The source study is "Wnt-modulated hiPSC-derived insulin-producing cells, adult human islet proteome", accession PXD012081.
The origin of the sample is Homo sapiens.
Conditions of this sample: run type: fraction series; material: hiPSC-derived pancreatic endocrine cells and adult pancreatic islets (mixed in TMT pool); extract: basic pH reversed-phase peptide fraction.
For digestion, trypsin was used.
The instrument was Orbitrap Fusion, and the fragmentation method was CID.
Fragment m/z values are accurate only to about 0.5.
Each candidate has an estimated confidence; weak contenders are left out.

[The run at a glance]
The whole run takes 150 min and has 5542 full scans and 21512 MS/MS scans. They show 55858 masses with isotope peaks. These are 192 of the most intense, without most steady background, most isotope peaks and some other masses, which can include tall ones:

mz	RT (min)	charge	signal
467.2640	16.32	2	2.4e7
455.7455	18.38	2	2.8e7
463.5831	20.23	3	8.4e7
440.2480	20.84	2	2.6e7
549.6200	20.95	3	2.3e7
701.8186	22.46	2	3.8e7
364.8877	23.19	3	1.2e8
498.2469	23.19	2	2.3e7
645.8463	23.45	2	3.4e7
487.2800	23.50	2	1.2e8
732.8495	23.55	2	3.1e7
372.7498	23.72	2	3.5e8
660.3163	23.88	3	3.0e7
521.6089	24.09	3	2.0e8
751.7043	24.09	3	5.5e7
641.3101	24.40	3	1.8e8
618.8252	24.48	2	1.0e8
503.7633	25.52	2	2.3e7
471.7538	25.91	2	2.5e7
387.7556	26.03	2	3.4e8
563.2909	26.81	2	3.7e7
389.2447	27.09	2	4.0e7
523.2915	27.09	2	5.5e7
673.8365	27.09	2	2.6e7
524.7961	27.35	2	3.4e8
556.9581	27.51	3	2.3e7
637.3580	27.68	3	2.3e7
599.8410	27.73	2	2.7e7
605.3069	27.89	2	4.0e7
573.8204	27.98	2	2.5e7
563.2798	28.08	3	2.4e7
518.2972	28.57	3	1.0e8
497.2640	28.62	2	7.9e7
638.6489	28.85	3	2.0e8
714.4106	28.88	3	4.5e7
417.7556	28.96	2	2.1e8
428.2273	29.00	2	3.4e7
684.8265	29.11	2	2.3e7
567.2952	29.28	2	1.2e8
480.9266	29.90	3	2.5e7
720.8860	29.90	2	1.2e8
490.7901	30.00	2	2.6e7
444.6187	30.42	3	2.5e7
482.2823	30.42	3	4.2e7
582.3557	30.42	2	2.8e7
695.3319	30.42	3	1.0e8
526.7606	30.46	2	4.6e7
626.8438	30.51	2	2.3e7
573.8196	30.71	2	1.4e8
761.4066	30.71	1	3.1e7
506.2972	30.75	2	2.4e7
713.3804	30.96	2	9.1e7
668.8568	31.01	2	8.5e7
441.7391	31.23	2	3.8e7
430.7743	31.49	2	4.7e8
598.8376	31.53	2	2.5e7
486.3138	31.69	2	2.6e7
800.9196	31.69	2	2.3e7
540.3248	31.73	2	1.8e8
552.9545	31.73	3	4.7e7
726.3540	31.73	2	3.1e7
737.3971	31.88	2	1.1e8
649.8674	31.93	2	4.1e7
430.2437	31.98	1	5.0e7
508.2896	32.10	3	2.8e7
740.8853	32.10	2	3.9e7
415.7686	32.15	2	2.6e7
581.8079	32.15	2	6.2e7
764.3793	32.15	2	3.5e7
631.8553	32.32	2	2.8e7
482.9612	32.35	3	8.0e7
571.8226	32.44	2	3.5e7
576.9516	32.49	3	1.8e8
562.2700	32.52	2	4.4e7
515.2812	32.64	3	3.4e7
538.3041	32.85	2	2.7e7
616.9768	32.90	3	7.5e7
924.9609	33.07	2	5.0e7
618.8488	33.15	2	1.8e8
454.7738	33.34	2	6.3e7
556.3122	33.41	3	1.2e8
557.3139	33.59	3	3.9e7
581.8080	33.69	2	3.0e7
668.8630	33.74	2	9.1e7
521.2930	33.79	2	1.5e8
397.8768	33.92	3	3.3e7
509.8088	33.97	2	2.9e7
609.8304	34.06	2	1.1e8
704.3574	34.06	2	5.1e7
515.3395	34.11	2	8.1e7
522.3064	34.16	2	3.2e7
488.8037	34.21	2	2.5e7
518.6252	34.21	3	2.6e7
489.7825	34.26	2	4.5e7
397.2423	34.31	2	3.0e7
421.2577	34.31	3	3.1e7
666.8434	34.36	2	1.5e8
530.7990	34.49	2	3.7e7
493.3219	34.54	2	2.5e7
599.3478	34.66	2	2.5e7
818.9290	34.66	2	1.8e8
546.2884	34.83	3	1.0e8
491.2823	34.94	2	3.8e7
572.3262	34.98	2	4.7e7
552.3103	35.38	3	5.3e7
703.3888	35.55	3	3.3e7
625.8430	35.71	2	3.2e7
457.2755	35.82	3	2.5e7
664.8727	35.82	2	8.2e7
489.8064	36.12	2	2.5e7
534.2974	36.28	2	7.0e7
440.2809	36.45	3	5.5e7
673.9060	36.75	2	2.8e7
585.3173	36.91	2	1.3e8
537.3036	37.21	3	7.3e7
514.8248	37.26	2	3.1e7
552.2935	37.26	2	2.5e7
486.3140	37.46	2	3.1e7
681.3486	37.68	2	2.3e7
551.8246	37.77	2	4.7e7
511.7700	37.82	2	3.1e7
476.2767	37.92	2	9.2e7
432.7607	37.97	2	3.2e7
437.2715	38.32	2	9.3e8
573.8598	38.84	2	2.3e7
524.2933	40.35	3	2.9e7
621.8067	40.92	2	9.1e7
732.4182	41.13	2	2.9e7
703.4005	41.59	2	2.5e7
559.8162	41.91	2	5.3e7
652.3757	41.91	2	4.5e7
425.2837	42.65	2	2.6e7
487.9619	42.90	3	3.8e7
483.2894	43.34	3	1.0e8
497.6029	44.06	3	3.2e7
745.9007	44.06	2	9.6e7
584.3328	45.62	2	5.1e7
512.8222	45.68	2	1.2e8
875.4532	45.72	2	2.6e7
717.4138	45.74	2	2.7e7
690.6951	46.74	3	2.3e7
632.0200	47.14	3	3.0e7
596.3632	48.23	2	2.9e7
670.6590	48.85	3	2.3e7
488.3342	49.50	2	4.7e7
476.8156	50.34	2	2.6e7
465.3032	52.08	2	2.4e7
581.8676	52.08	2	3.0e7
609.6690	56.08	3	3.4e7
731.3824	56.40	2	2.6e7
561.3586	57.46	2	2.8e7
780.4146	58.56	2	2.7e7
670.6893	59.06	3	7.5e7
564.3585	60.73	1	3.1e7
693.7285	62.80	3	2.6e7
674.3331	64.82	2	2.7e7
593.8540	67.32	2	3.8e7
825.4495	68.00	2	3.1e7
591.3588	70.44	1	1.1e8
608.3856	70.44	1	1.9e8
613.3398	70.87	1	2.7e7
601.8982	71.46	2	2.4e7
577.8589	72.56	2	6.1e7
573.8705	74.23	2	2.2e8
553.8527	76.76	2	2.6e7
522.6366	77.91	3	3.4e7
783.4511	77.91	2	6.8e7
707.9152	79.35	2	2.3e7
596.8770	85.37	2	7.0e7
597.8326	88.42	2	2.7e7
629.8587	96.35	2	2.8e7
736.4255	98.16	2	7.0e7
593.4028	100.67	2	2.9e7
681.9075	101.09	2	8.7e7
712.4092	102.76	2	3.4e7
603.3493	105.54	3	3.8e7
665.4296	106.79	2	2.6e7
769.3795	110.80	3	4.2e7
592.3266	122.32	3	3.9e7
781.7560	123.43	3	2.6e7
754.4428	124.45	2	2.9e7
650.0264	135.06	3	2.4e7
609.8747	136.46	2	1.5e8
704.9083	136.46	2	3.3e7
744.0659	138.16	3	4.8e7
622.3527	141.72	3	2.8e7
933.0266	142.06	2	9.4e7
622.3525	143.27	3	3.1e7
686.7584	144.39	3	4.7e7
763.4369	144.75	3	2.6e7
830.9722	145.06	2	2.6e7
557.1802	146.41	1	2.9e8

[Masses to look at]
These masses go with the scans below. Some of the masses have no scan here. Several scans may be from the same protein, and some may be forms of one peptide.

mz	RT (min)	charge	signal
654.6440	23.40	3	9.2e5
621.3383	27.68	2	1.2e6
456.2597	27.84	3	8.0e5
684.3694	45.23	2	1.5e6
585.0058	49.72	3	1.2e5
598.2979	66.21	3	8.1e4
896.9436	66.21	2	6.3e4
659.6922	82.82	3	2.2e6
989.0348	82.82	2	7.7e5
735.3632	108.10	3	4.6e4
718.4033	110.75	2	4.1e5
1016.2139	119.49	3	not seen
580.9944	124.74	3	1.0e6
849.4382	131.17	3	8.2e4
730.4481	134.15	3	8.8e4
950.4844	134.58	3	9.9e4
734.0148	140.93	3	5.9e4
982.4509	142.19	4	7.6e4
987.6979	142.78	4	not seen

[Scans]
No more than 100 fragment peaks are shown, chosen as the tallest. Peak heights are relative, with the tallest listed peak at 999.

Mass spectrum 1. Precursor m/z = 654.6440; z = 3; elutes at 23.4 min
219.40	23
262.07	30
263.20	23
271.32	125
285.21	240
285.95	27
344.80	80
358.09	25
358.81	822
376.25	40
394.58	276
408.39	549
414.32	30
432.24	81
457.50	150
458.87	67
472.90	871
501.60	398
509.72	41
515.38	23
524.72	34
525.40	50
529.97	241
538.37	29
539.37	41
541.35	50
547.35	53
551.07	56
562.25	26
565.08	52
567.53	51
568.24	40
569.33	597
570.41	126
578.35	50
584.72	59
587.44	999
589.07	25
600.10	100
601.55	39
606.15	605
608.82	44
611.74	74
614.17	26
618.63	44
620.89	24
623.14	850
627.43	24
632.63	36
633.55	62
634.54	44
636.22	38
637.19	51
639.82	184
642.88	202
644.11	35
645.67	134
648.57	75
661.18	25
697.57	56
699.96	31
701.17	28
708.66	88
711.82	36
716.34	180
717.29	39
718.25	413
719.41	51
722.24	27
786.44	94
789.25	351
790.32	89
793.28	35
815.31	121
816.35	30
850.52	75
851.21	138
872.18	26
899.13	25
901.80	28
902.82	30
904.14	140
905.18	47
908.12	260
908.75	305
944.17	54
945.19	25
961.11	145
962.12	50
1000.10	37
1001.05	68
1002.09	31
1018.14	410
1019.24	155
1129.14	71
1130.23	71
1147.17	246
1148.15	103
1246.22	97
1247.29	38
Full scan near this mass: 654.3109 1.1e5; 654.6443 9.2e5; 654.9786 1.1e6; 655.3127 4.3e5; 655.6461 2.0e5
Best candidate: (tmt)-TTHFVEGGDAGNREDQ 99%
Explained peaks: 587.44 [b9++], 472.90 [b6++], 623.14 [b10++], 358.81 [b4++], 606.15 [b15+++], 569.33 [b3], 408.39 [b5++], 718.25 [y6], 1018.14 [y10], 501.60 [b7++], 789.25 [y7], 908.75 [b15++], 1147.17 [y11], 529.97 [b8++ or y4-NH3], 285.21 [b3++], 716.34 [b4], 1019.24 [y10 isotope], 961.11 [y9], 904.14 [y8], 851.21 [b14++], 570.41 [b3 isotope], 815.31 [b5], 1148.15 [y11 isotope], 1246.22 [y12], 786.44 [b13++], 790.32 [y7 isotope], 708.66 [b12++], 432.24 [b2], 719.41 [y6 isotope], 962.12 [y9 isotope], 905.18 [y8 isotope], 509.72 [y10++], 717.29 [b4 isotope], 1247.29 [y12 isotope], 262.07 [y2], 661.18 [y5]

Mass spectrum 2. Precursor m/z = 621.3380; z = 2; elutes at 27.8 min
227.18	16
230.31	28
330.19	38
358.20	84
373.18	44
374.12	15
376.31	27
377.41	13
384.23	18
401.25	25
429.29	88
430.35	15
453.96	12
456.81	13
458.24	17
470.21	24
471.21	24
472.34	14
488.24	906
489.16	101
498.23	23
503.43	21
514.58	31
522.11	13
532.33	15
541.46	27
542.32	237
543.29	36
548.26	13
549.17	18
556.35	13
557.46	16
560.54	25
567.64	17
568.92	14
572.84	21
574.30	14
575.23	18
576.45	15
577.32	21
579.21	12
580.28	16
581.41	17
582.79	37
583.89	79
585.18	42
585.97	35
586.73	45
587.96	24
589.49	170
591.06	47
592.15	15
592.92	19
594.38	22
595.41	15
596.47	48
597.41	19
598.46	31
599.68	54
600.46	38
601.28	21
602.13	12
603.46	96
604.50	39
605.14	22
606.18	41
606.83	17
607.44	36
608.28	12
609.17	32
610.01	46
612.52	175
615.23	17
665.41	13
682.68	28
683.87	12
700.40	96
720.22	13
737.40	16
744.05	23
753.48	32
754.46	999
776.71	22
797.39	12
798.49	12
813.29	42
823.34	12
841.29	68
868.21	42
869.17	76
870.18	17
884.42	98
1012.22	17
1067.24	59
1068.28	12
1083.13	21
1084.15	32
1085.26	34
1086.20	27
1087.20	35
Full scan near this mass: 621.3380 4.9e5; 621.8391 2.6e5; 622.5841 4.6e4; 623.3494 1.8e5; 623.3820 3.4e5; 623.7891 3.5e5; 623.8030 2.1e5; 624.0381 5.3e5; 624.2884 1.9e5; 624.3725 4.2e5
Best candidate: (tmt)-QALPDSPER 99%
Explained peaks: 754.46 [b5], 488.24 [y4], 542.32 [b3], 612.52 [prec-H2O++], 489.16 [y4 isotope], 884.42 [y8], 603.46 [y5], 700.40 [y6], 429.29 [b2], 358.20 [b1], 841.29 [b6], 585.18 [y5-H2O], 604.50 [y5 isotope], 330.19 [a1], 543.29 [b3 isotope], 471.21 [y4-NH3], 470.21 [y4-H2O], 430.35 [b2 isotope]

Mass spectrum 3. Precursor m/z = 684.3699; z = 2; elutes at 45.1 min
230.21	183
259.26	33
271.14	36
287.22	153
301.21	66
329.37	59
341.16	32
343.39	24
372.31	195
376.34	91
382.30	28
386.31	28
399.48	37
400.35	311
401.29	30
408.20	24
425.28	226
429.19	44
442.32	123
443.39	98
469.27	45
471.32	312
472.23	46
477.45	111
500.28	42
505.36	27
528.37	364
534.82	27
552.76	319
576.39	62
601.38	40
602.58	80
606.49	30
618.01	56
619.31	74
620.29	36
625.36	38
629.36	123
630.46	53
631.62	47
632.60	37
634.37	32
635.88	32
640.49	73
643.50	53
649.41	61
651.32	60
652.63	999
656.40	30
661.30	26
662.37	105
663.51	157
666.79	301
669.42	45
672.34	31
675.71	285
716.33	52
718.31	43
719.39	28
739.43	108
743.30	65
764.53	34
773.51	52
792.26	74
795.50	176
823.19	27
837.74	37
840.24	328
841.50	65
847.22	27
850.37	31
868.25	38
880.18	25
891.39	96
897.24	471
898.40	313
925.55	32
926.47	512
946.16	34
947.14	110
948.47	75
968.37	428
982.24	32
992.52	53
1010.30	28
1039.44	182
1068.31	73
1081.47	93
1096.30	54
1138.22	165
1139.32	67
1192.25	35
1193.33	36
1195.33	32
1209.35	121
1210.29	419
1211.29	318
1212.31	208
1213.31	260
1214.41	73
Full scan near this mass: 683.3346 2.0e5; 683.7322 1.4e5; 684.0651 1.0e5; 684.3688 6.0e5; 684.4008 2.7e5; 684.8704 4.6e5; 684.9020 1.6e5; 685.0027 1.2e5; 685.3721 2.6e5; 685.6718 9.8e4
Best candidate: unknown

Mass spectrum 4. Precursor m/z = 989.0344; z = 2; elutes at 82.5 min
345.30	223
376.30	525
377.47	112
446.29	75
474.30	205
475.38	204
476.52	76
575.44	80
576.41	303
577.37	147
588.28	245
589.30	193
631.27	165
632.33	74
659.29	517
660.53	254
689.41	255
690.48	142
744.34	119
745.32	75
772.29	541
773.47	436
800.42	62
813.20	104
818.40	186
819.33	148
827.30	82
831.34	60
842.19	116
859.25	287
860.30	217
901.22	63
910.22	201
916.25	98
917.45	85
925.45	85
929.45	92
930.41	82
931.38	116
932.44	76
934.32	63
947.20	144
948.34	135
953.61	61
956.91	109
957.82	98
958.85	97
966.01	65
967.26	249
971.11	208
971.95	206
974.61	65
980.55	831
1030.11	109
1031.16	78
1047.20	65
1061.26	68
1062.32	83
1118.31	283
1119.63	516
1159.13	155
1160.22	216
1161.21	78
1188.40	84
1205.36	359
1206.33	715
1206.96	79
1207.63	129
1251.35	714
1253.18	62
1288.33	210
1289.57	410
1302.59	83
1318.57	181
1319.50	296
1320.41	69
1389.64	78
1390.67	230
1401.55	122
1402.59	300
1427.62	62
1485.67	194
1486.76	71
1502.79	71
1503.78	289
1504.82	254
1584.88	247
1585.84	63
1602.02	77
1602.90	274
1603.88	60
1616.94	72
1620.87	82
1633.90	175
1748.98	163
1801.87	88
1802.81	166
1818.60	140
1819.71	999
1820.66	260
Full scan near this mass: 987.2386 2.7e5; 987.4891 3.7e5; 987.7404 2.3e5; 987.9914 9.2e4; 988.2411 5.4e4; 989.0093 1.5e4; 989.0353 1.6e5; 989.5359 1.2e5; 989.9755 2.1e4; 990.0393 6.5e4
Best candidate: (tmt)-DENALSGNEELTVK(tmt) 99%
Explained peaks: 772.29 [b5], 376.30 [y1], 659.29 [b4], 1205.36 [y9], 576.41 [y3], 1503.78 [y12], 859.25 [b6], 689.41 [y4], 1504.82 [y12 isotope], 588.28 [b3], 345.30 [b1], 474.30 [b2], 1485.67 [b12-NH3 or y12-H2O], 818.40 [y5], 1318.57 [y10], 631.27 [a4], 577.37 [y3 isotope], 690.48 [y4 isotope], 1401.55 [b11], 744.34 [a5], 842.19 [b6-NH3], 377.47 [y1 isotope], 916.25 [b7], 929.45 [y6-H2O], 1389.64 [y11], 446.29 [a2], 1502.79 [b12], 800.42 [y5-H2O], 831.34 [a6]

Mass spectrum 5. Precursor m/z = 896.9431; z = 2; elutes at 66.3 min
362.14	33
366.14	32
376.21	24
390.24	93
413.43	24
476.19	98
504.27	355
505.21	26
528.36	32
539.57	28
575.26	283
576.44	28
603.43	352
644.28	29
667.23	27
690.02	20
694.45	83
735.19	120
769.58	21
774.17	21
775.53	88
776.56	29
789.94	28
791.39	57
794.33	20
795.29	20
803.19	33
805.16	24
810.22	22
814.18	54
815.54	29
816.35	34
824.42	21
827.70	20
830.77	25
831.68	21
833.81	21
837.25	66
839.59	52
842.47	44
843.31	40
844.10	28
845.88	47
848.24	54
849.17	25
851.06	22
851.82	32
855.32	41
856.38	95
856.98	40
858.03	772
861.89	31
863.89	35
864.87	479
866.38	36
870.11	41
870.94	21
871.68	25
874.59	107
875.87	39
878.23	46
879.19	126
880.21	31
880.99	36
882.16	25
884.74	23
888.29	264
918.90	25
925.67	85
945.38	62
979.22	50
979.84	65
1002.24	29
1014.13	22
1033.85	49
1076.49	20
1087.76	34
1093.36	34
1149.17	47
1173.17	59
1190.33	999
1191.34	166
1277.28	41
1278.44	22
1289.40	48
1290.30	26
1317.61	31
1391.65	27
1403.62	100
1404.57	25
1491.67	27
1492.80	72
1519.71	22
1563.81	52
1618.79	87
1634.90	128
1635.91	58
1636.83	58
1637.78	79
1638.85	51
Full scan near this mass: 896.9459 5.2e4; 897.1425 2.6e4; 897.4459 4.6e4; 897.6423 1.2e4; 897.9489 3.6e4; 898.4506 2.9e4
Best candidate: (tmt)-C(cam)NVPNMGFQNQVR 99%
Explained peaks: 1190.33 [y10], 504.27 [b2], 603.43 [b3], 575.26 [a3], 888.29 [prec-H2O++], 1191.34 [y10 isotope], 1403.62 [y12], 476.19 [a2], 390.24 [b1], 1618.79 [b12], 945.38 [b6], 791.39 [y6], 362.14 [a1], 644.28 [y5], 1391.65 [b10], 505.21 [b2 isotope], 1404.57 [y12 isotope], 1519.71 [b11], 1076.49 [y9-NH3]

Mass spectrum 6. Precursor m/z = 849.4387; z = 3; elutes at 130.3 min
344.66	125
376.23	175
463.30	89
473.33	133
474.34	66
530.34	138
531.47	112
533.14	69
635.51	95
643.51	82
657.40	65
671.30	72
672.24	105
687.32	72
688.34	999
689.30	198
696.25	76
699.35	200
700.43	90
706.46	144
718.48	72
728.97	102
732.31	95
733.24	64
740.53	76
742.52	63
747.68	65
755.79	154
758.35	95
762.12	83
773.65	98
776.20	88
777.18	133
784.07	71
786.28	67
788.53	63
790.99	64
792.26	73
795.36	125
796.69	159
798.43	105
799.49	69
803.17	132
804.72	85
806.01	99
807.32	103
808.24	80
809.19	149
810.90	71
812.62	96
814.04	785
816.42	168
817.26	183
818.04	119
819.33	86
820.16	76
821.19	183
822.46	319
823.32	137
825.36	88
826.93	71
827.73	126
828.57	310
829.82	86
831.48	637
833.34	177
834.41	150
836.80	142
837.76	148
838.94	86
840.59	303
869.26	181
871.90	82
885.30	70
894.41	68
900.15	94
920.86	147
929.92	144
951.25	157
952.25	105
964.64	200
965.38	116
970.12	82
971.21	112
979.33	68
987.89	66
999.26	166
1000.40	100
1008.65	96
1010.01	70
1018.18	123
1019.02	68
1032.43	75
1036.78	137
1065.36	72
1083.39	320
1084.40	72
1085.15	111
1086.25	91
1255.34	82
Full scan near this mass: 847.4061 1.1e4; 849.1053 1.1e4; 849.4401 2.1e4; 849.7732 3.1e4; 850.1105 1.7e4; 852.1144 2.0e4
Best candidate: (tmt)-SELFYTLN(deam)GSSVDSQPQSK(tmt) 90%
Explained peaks: 688.34 [y4], 1083.39 [b7], 822.46 [b13++], 689.30 [y4 isotope], 869.26 [b5], 376.23 [y1], 816.42 [y5], 920.86 [y15++ or b15-H2O++], 706.46 [b4 or b11-H2O++], 929.92 [b15++], 798.43 [y5-H2O], 732.31 [y12++], 463.30 [y2], 1084.40 [b7 isotope], 671.30 [y4-NH3]

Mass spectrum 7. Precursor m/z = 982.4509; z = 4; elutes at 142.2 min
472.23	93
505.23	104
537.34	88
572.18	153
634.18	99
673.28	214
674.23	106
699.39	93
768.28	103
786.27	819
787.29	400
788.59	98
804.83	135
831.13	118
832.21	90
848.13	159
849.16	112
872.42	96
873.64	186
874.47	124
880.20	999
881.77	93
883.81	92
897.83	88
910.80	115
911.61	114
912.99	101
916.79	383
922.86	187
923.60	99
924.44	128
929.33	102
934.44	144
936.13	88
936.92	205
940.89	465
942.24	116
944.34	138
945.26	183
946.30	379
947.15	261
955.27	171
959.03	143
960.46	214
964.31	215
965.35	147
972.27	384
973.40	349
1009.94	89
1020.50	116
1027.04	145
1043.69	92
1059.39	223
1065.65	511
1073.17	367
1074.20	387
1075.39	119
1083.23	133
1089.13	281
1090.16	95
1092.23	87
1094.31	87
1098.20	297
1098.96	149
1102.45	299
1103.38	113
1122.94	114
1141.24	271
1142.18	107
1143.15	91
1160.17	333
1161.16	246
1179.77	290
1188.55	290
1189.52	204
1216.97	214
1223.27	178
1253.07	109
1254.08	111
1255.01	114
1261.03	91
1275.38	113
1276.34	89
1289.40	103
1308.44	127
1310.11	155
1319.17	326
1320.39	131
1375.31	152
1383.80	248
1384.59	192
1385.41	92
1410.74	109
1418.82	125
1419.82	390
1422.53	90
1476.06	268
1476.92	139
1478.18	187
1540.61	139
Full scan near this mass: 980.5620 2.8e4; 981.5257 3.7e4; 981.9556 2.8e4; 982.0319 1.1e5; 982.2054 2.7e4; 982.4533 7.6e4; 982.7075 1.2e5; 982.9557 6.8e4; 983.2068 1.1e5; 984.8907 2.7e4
Best candidate: (tmt)-DNLTLWTSDM(ox)Q(deam)GDGEEQNK(tmt)EALQDVEDENQ 40%; else (tmt)-DNLTLWTSDM(ox)QGDGEEQN(deam)K(tmt)EALQDVEDENQ 35%; else (tmt)-DNLTLWTSDM(ox)QGDGEEQNK(tmt)EALQ(deam)DVEDENQ 5%; else (tmt)-DNLTLWTSDM(ox)QGDGEEQ(deam)NK(tmt)EALQDVEDENQ 5%; else none of these 15%
Localization is not certain.
Explained peaks (top candidate): 786.27 [b5], 787.29 [b5 isotope], 1419.82 [b21++], 1074.20 [y16++], 972.27 [b6], 946.30 [b15-H2O++], 1073.17 [b7], 1160.17 [y10], 1319.17 [b19++], 1102.45 [y17++], 1188.55 [y19++], 1089.13 [y9], 1476.06 [b22++], 1383.80 [y22++ or b20++], 1161.16 [y10 isotope], 1478.18 [y24++], 955.27 [b15++ or b6-NH3], 848.13 [y7], 572.18 [b3], 1275.38 [b9], 849.16 [y7 isotope], 1253.07 [y20++], 1289.40 [y11], 1090.16 [y9 isotope], 1422.53 [b10], 1276.34 [b9 isotope]

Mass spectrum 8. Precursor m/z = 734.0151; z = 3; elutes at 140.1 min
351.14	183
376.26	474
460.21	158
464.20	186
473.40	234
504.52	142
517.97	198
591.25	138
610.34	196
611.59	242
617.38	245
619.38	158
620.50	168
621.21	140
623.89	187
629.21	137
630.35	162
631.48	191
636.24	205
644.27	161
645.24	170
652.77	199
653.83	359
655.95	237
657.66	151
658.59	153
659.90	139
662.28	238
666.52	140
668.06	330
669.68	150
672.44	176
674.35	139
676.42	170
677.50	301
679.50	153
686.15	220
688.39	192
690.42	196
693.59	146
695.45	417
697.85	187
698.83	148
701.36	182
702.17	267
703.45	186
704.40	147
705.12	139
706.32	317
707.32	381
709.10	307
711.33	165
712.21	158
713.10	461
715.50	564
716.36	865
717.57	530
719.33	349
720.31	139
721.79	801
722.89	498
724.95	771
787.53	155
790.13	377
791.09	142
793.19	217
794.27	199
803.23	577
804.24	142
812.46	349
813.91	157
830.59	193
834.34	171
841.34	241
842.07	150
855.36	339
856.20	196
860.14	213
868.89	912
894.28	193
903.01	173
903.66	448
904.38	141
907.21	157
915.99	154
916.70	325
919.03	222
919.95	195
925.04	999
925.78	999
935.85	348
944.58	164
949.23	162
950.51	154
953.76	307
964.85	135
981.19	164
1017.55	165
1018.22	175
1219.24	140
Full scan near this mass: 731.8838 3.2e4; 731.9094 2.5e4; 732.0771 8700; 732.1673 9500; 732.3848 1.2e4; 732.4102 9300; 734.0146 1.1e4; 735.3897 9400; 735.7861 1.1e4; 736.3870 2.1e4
Best candidate: (tmt)-MTEAQEDGQSTSELIGQF 90%
Explained peaks: 925.78 [b15++], 868.89 [b14++], 695.45 [b11-H2O++], 653.83 [b10++], 812.46 [b13++], 916.70 [b15-H2O++], 706.32 [y6], 953.76 [b16++], 662.28 [b4], 610.34 [b9++], 894.28 [y8], 688.39 [y6-H2O], 464.20 [y4], 351.14 [y3], 1018.22 [b17++], 591.25 [b3]

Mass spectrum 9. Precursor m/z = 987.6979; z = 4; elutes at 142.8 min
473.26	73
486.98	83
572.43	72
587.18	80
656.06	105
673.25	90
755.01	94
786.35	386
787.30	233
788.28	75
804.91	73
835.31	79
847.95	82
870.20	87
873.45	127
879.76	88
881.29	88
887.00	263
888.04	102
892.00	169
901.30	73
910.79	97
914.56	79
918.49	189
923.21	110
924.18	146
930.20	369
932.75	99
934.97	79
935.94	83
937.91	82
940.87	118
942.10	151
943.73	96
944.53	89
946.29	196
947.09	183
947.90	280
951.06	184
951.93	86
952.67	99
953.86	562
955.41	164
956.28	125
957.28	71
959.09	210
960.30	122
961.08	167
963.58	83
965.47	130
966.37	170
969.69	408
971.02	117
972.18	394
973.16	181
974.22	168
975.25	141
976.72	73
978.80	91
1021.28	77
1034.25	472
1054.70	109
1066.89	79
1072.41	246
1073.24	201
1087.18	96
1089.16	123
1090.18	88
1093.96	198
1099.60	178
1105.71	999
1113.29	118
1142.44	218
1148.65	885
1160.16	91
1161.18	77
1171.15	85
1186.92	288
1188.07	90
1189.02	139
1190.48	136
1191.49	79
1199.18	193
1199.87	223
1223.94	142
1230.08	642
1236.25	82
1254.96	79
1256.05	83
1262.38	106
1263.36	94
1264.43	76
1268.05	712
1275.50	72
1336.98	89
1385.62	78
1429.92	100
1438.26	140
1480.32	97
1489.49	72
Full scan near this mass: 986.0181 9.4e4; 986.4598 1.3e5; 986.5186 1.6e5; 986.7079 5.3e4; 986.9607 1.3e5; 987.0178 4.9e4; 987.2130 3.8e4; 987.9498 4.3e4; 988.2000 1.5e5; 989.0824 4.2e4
Best candidate: (tmt)-DNLTLWTSDM(ox)QGDGEEQNK(tmt)EALQDVEDENQ and a sodium ion in place of a proton (+21.982 Da), position not fixed by the fragments 90%
Explained peaks: 972.18 [b6], 786.35 [b5], 787.30 [b5 isotope], 1199.18 [y19++], 973.16 [b6 isotope], 1089.16 [y9], 1113.29 [y17++], 656.06 [b4-NH3], 1429.92 [b21++], 1160.16 [y10], 673.25 [b4], 1336.98 [y21++], 1090.18 [y9 isotope], 1171.15 [y18++], 847.95 [y7], 1161.18 [y10 isotope], 1275.50 [b9]

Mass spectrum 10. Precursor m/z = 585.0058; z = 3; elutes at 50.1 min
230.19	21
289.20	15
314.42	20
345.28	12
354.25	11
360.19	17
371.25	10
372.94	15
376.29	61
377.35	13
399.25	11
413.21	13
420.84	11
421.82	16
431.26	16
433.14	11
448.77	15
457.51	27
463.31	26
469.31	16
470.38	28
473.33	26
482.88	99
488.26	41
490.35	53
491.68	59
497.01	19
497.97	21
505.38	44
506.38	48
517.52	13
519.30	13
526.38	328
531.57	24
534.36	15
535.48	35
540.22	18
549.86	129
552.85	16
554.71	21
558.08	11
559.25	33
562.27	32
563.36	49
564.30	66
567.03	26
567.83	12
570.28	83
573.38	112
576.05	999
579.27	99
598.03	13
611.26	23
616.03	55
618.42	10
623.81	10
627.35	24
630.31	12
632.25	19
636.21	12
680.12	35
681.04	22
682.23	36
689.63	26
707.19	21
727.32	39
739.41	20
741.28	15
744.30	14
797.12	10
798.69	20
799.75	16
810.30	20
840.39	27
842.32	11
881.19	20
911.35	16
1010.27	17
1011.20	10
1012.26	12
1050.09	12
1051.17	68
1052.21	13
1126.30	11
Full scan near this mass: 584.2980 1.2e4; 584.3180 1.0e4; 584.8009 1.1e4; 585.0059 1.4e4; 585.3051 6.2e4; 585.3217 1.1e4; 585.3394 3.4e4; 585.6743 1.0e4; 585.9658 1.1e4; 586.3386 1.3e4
Best candidate: (tmt)-LSEPAIATNHNK(tmt) 99%
Explained peaks: 579.27 [prec-H2O+++], 376.29 [y1], 490.35 [y2], 727.32 [b5], 559.25 [b3], 457.51 [y6++], 840.39 [b6], 689.63 [b11++], 473.33 [y2-NH3], 627.35 [y3], 377.35 [y1 isotope]

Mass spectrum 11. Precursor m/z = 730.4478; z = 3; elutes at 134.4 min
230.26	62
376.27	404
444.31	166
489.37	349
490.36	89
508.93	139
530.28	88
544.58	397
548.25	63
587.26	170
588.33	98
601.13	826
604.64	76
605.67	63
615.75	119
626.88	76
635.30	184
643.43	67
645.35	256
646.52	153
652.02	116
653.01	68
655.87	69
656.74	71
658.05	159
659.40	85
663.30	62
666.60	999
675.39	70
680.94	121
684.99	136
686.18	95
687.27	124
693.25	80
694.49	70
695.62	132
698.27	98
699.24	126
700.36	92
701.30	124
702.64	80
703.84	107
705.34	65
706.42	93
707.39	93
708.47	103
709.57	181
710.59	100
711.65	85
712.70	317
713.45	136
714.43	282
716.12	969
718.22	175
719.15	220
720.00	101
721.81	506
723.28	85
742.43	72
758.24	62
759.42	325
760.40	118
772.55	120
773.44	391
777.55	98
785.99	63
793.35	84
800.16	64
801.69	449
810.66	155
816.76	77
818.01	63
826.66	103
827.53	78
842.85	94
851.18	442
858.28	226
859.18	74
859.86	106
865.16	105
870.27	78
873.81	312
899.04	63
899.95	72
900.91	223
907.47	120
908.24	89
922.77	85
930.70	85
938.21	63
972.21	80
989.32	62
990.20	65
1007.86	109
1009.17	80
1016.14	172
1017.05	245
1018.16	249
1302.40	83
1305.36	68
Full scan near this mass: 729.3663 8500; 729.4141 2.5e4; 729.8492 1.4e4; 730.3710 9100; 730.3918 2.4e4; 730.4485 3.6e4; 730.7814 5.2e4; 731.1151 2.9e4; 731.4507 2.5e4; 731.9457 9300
Best candidate: (tmt)-VDK(tmt)QSALMVNGVLK(tmt) 99%
Explained peaks: 666.60 [b8++], 716.12 [b9++], 601.13 [b7++], 801.69 [b11++], 851.18 [b12++], 376.27 [y1], 544.58 [b6++], 773.44 [a3 or b10++], 489.37 [y2], 759.42 [y5], 873.81 [y12++], 645.35 [y4], 587.26 [y9++], 444.31 [b2], 508.93 [b5++], 907.47 [b13++], 760.40 [y5 isotope], 490.36 [y2 isotope], 742.43 [y5-NH3]

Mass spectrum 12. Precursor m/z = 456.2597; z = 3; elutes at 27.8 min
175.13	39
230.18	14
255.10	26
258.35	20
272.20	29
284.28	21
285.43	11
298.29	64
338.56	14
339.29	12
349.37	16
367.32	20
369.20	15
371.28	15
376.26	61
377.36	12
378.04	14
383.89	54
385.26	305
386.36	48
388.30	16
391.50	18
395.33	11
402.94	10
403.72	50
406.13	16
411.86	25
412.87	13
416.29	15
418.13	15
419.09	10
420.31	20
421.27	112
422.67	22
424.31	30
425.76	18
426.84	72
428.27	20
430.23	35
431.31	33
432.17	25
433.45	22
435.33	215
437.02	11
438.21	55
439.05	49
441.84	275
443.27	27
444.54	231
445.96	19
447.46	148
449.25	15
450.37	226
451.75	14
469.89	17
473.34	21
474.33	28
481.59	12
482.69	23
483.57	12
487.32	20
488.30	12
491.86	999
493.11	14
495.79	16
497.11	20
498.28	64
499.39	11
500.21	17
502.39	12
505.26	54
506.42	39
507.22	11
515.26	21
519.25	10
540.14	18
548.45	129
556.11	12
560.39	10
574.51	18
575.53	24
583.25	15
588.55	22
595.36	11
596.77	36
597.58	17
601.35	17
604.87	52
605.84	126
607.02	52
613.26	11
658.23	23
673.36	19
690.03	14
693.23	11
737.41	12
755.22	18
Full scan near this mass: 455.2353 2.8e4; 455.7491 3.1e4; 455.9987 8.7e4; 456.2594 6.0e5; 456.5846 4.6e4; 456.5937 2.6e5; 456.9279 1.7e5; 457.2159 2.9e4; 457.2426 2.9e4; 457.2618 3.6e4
Best candidate: (tmt)-ERPPGTDIPR 99%
Explained peaks: 491.86 [b7++], 385.26 [y3], 450.37 [prec-H2O+++], 548.45 [b8++], 426.84 [y8++], 383.89 [b5++], 386.36 [y3 isotope], 175.13 [y1], 272.20 [y2], 658.23 [y6], 515.26 [b2]

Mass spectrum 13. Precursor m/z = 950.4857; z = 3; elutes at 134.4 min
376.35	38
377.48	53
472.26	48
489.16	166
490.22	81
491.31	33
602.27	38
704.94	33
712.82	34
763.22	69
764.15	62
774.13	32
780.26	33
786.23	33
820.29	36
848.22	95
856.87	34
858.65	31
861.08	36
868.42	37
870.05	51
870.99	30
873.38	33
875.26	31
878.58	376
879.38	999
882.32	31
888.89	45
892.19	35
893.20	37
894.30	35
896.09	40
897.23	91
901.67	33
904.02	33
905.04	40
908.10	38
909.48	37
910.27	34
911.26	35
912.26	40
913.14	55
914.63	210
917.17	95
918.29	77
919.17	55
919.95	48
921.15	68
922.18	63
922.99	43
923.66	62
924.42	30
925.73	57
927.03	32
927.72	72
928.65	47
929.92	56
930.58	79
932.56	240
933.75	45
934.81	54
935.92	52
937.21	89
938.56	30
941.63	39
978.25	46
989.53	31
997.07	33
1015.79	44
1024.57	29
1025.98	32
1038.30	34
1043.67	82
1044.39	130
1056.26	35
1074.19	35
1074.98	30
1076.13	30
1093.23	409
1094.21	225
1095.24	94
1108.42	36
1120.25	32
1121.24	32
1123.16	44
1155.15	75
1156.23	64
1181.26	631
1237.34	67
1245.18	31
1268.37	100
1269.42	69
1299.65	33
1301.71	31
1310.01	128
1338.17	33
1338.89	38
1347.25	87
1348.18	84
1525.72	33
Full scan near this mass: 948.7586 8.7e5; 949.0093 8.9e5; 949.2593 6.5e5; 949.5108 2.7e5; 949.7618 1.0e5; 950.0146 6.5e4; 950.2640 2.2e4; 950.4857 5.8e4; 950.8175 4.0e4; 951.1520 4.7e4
Best candidate: (tmt)-FLGSEGTGN(deam)GQFLRPQGVAVDQEGR 90%
Explained peaks: 879.38 [y16++], 1181.26 [b21++], 1093.23 [b9], 1094.21 [b9 isotope], 489.16 [y4], 1044.39 [y20++], 1310.01 [b23++], 848.22 [b14++], 763.22 [b5], 820.29 [b6], 873.38 [y8]

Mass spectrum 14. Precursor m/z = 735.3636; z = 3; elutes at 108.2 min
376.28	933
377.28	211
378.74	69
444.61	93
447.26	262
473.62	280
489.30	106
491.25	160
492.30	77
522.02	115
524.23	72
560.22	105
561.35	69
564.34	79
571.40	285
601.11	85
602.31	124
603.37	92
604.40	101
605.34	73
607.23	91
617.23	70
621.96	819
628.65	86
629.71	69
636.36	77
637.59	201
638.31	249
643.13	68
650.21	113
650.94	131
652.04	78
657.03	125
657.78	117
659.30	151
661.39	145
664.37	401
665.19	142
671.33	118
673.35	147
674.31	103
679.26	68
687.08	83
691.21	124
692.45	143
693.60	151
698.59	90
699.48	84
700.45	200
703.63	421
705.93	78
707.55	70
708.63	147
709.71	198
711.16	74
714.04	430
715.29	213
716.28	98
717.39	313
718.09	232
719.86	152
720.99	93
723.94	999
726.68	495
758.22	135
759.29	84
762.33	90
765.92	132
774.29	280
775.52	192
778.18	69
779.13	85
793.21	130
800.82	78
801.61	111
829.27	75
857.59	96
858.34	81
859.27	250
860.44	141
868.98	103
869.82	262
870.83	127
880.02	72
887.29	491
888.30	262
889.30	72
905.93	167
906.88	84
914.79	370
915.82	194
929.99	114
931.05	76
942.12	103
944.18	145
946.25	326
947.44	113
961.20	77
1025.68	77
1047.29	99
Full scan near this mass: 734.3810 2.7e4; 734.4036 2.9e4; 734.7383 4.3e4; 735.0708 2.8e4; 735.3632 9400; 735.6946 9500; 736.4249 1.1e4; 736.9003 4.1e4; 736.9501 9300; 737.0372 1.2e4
Best candidate: (tmt)-GC(cam)ITIIGGGDTATC(triox)C(cam)AK(tmt) 90%
Explained peaks: 723.94 [b13++], 376.28 [y1], 887.29 [b6], 664.37 [b12-H2O++], 914.79 [b16++], 774.29 [b5], 888.30 [b6 isotope], 447.26 [y2 or b2], 859.27 [y5], 377.28 [y1 isotope], 659.30 [y11++], 673.35 [b12++], 661.39 [b4], 860.44 [y5 isotope], 758.22 [y4], 602.31 [y9++], 560.22 [b3], 607.23 [y3], 759.29 [y4 isotope]

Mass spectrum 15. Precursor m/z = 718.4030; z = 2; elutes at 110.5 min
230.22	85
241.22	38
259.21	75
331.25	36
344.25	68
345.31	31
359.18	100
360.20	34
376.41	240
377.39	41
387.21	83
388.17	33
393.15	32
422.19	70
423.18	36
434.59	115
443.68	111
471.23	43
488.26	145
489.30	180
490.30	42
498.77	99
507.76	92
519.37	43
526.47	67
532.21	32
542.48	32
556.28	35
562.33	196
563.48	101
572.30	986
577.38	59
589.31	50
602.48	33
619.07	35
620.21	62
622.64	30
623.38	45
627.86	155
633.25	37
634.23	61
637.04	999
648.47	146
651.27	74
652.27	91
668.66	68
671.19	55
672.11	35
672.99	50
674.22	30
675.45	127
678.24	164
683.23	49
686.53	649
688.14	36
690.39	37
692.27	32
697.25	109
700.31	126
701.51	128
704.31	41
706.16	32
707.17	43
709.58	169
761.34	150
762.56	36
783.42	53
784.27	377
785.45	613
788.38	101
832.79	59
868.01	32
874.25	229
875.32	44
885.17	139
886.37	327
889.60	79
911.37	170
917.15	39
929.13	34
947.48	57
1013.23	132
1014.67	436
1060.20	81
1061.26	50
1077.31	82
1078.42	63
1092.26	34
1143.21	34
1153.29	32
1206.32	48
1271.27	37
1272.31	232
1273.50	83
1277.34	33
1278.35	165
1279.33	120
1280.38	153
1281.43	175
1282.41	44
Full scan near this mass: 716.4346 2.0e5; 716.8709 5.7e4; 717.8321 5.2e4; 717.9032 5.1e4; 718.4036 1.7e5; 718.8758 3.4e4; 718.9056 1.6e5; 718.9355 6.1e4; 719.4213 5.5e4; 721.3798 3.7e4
Best candidate: (tmt)-EC(cam)ELLWK(tmt) 90%
Explained peaks: 376.41 [y1], 874.25 [b5], 562.33 [y2], 709.58 [prec-H2O++], 761.34 [b4], 648.47 [b3], 675.45 [y3], 788.38 [y4], 359.18 [b1], 620.21 [a3], 875.32 [b5 isotope], 519.37 [b2], 377.39 [y1 isotope], 331.25 [a1], 360.20 [b1 isotope]

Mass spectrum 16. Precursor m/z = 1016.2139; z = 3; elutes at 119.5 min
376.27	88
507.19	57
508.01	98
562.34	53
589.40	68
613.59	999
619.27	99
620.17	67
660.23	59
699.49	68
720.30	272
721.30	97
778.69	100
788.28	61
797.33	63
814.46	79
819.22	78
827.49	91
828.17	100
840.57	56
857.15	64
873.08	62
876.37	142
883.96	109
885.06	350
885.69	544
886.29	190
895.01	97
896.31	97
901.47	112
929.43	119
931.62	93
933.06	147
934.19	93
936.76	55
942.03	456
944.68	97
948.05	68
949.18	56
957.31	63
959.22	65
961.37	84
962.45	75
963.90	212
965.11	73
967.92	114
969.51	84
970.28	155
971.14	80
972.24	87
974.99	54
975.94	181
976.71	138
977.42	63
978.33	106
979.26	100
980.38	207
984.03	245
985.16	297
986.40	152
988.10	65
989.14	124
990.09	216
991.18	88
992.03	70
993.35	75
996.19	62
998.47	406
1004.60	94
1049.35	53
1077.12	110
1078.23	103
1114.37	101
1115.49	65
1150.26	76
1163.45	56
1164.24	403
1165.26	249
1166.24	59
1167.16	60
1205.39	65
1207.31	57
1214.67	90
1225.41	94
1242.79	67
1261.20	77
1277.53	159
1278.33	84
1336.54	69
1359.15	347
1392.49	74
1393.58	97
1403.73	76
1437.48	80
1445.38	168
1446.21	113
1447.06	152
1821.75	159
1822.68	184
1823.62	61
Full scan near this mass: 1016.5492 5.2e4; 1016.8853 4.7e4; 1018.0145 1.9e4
Best candidate: (tmt)-TPVK(tmt)EPN(deam)SENVDISSGGGVTGWK(tmt) 85%; else (tmt)-TPVK(tmt)EPNSEN(deam)VDISSGGGVTGWK(tmt) 10%
Localization is not certain.
Explained peaks (top candidate): 613.59 [b7++], 885.69 [b12++], 942.03 [b13++], 1164.24 [b19++ or y10], 1359.15 [y22++], 720.30 [y4], 1822.68 [y16 isotope], 1277.53 [y11], 1821.75 [y16], 876.37 [y6], 1114.37 [b18++], 828.17 [b11++], 619.27 [y3], 1225.41 [b7], 1214.67 [b20++], 376.27 [y1], 1392.49 [y12], 507.19 [b5++], 562.34 [y2]

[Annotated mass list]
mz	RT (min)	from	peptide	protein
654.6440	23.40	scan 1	(tmt)-TTHFVEGGDAGNREDQ	RPL7
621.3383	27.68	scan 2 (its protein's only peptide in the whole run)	(tmt)-QALPDSPER	TRIM11 (rests on one peptide)
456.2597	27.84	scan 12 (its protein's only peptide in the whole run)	(tmt)-ERPPGTDIPR	PPP1R3E (rests on one peptide)
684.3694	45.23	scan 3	not assigned	-
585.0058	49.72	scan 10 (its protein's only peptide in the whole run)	(tmt)-LSEPAIATNHNK(tmt)	USP34 (rests on one peptide)
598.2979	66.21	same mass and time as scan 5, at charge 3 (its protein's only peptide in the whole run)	(tmt)-C(cam)NVPNMGFQNQVR	LOXL4 (rests on one peptide)
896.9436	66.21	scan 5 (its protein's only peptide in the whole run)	(tmt)-C(cam)NVPNMGFQNQVR	LOXL4 (rests on one peptide)
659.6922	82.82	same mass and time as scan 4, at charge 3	(tmt)-DENALSGNEELTVK(tmt)	HSP90B1
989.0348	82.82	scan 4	(tmt)-DENALSGNEELTVK(tmt)	HSP90B1
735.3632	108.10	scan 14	(tmt)-GC(cam)ITIIGGGDTATC(triox)C(cam)AK(tmt)	PGK1
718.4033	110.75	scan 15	(tmt)-EC(cam)ELLWK(tmt)	TRIM71
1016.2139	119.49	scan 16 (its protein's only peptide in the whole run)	(tmt)-TPVK(tmt)EPN(deam)SENVDISSGGGVTGWK(tmt) (site uncertain)	RAB10 (rests on one peptide)
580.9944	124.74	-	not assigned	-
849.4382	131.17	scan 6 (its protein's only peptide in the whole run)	(tmt)-SELFYTLN(deam)GSSVDSQPQSK(tmt)	CYLD (rests on one peptide)
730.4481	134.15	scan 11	(tmt)-VDK(tmt)QSALMVNGVLK(tmt)	SMARCA4
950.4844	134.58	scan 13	(tmt)-FLGSEGTGN(deam)GQFLRPQGVAVDQEGR	TRIM71
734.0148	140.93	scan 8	(tmt)-MTEAQEDGQSTSELIGQF	HSP90B1
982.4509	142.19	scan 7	(tmt)-DNLTLWTSDM(ox)Q(deam)GDGEEQNK(tmt)EALQDVEDENQ (site uncertain)	YWHAE
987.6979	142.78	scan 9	(tmt)-DNLTLWTSDM(ox)QGDGEEQNK(tmt)EALQDVEDENQ with a sodium ion in place of a proton (+21.982 Da) (unlocalised)	YWHAE

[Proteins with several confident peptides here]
- Scans 4 and 8: 2 peptides of Endoplasmin (HSP90B1, P14625). These scans cover residues 122-135 and 178-195 of its 803 residues.
- Scans 13 and 15: 2 peptides of E3 ubiquitin-protein ligase TRIM71 (TRIM71, Q2Q1W2). These scans cover residues 379-385 and 783-807 of its 868 residues.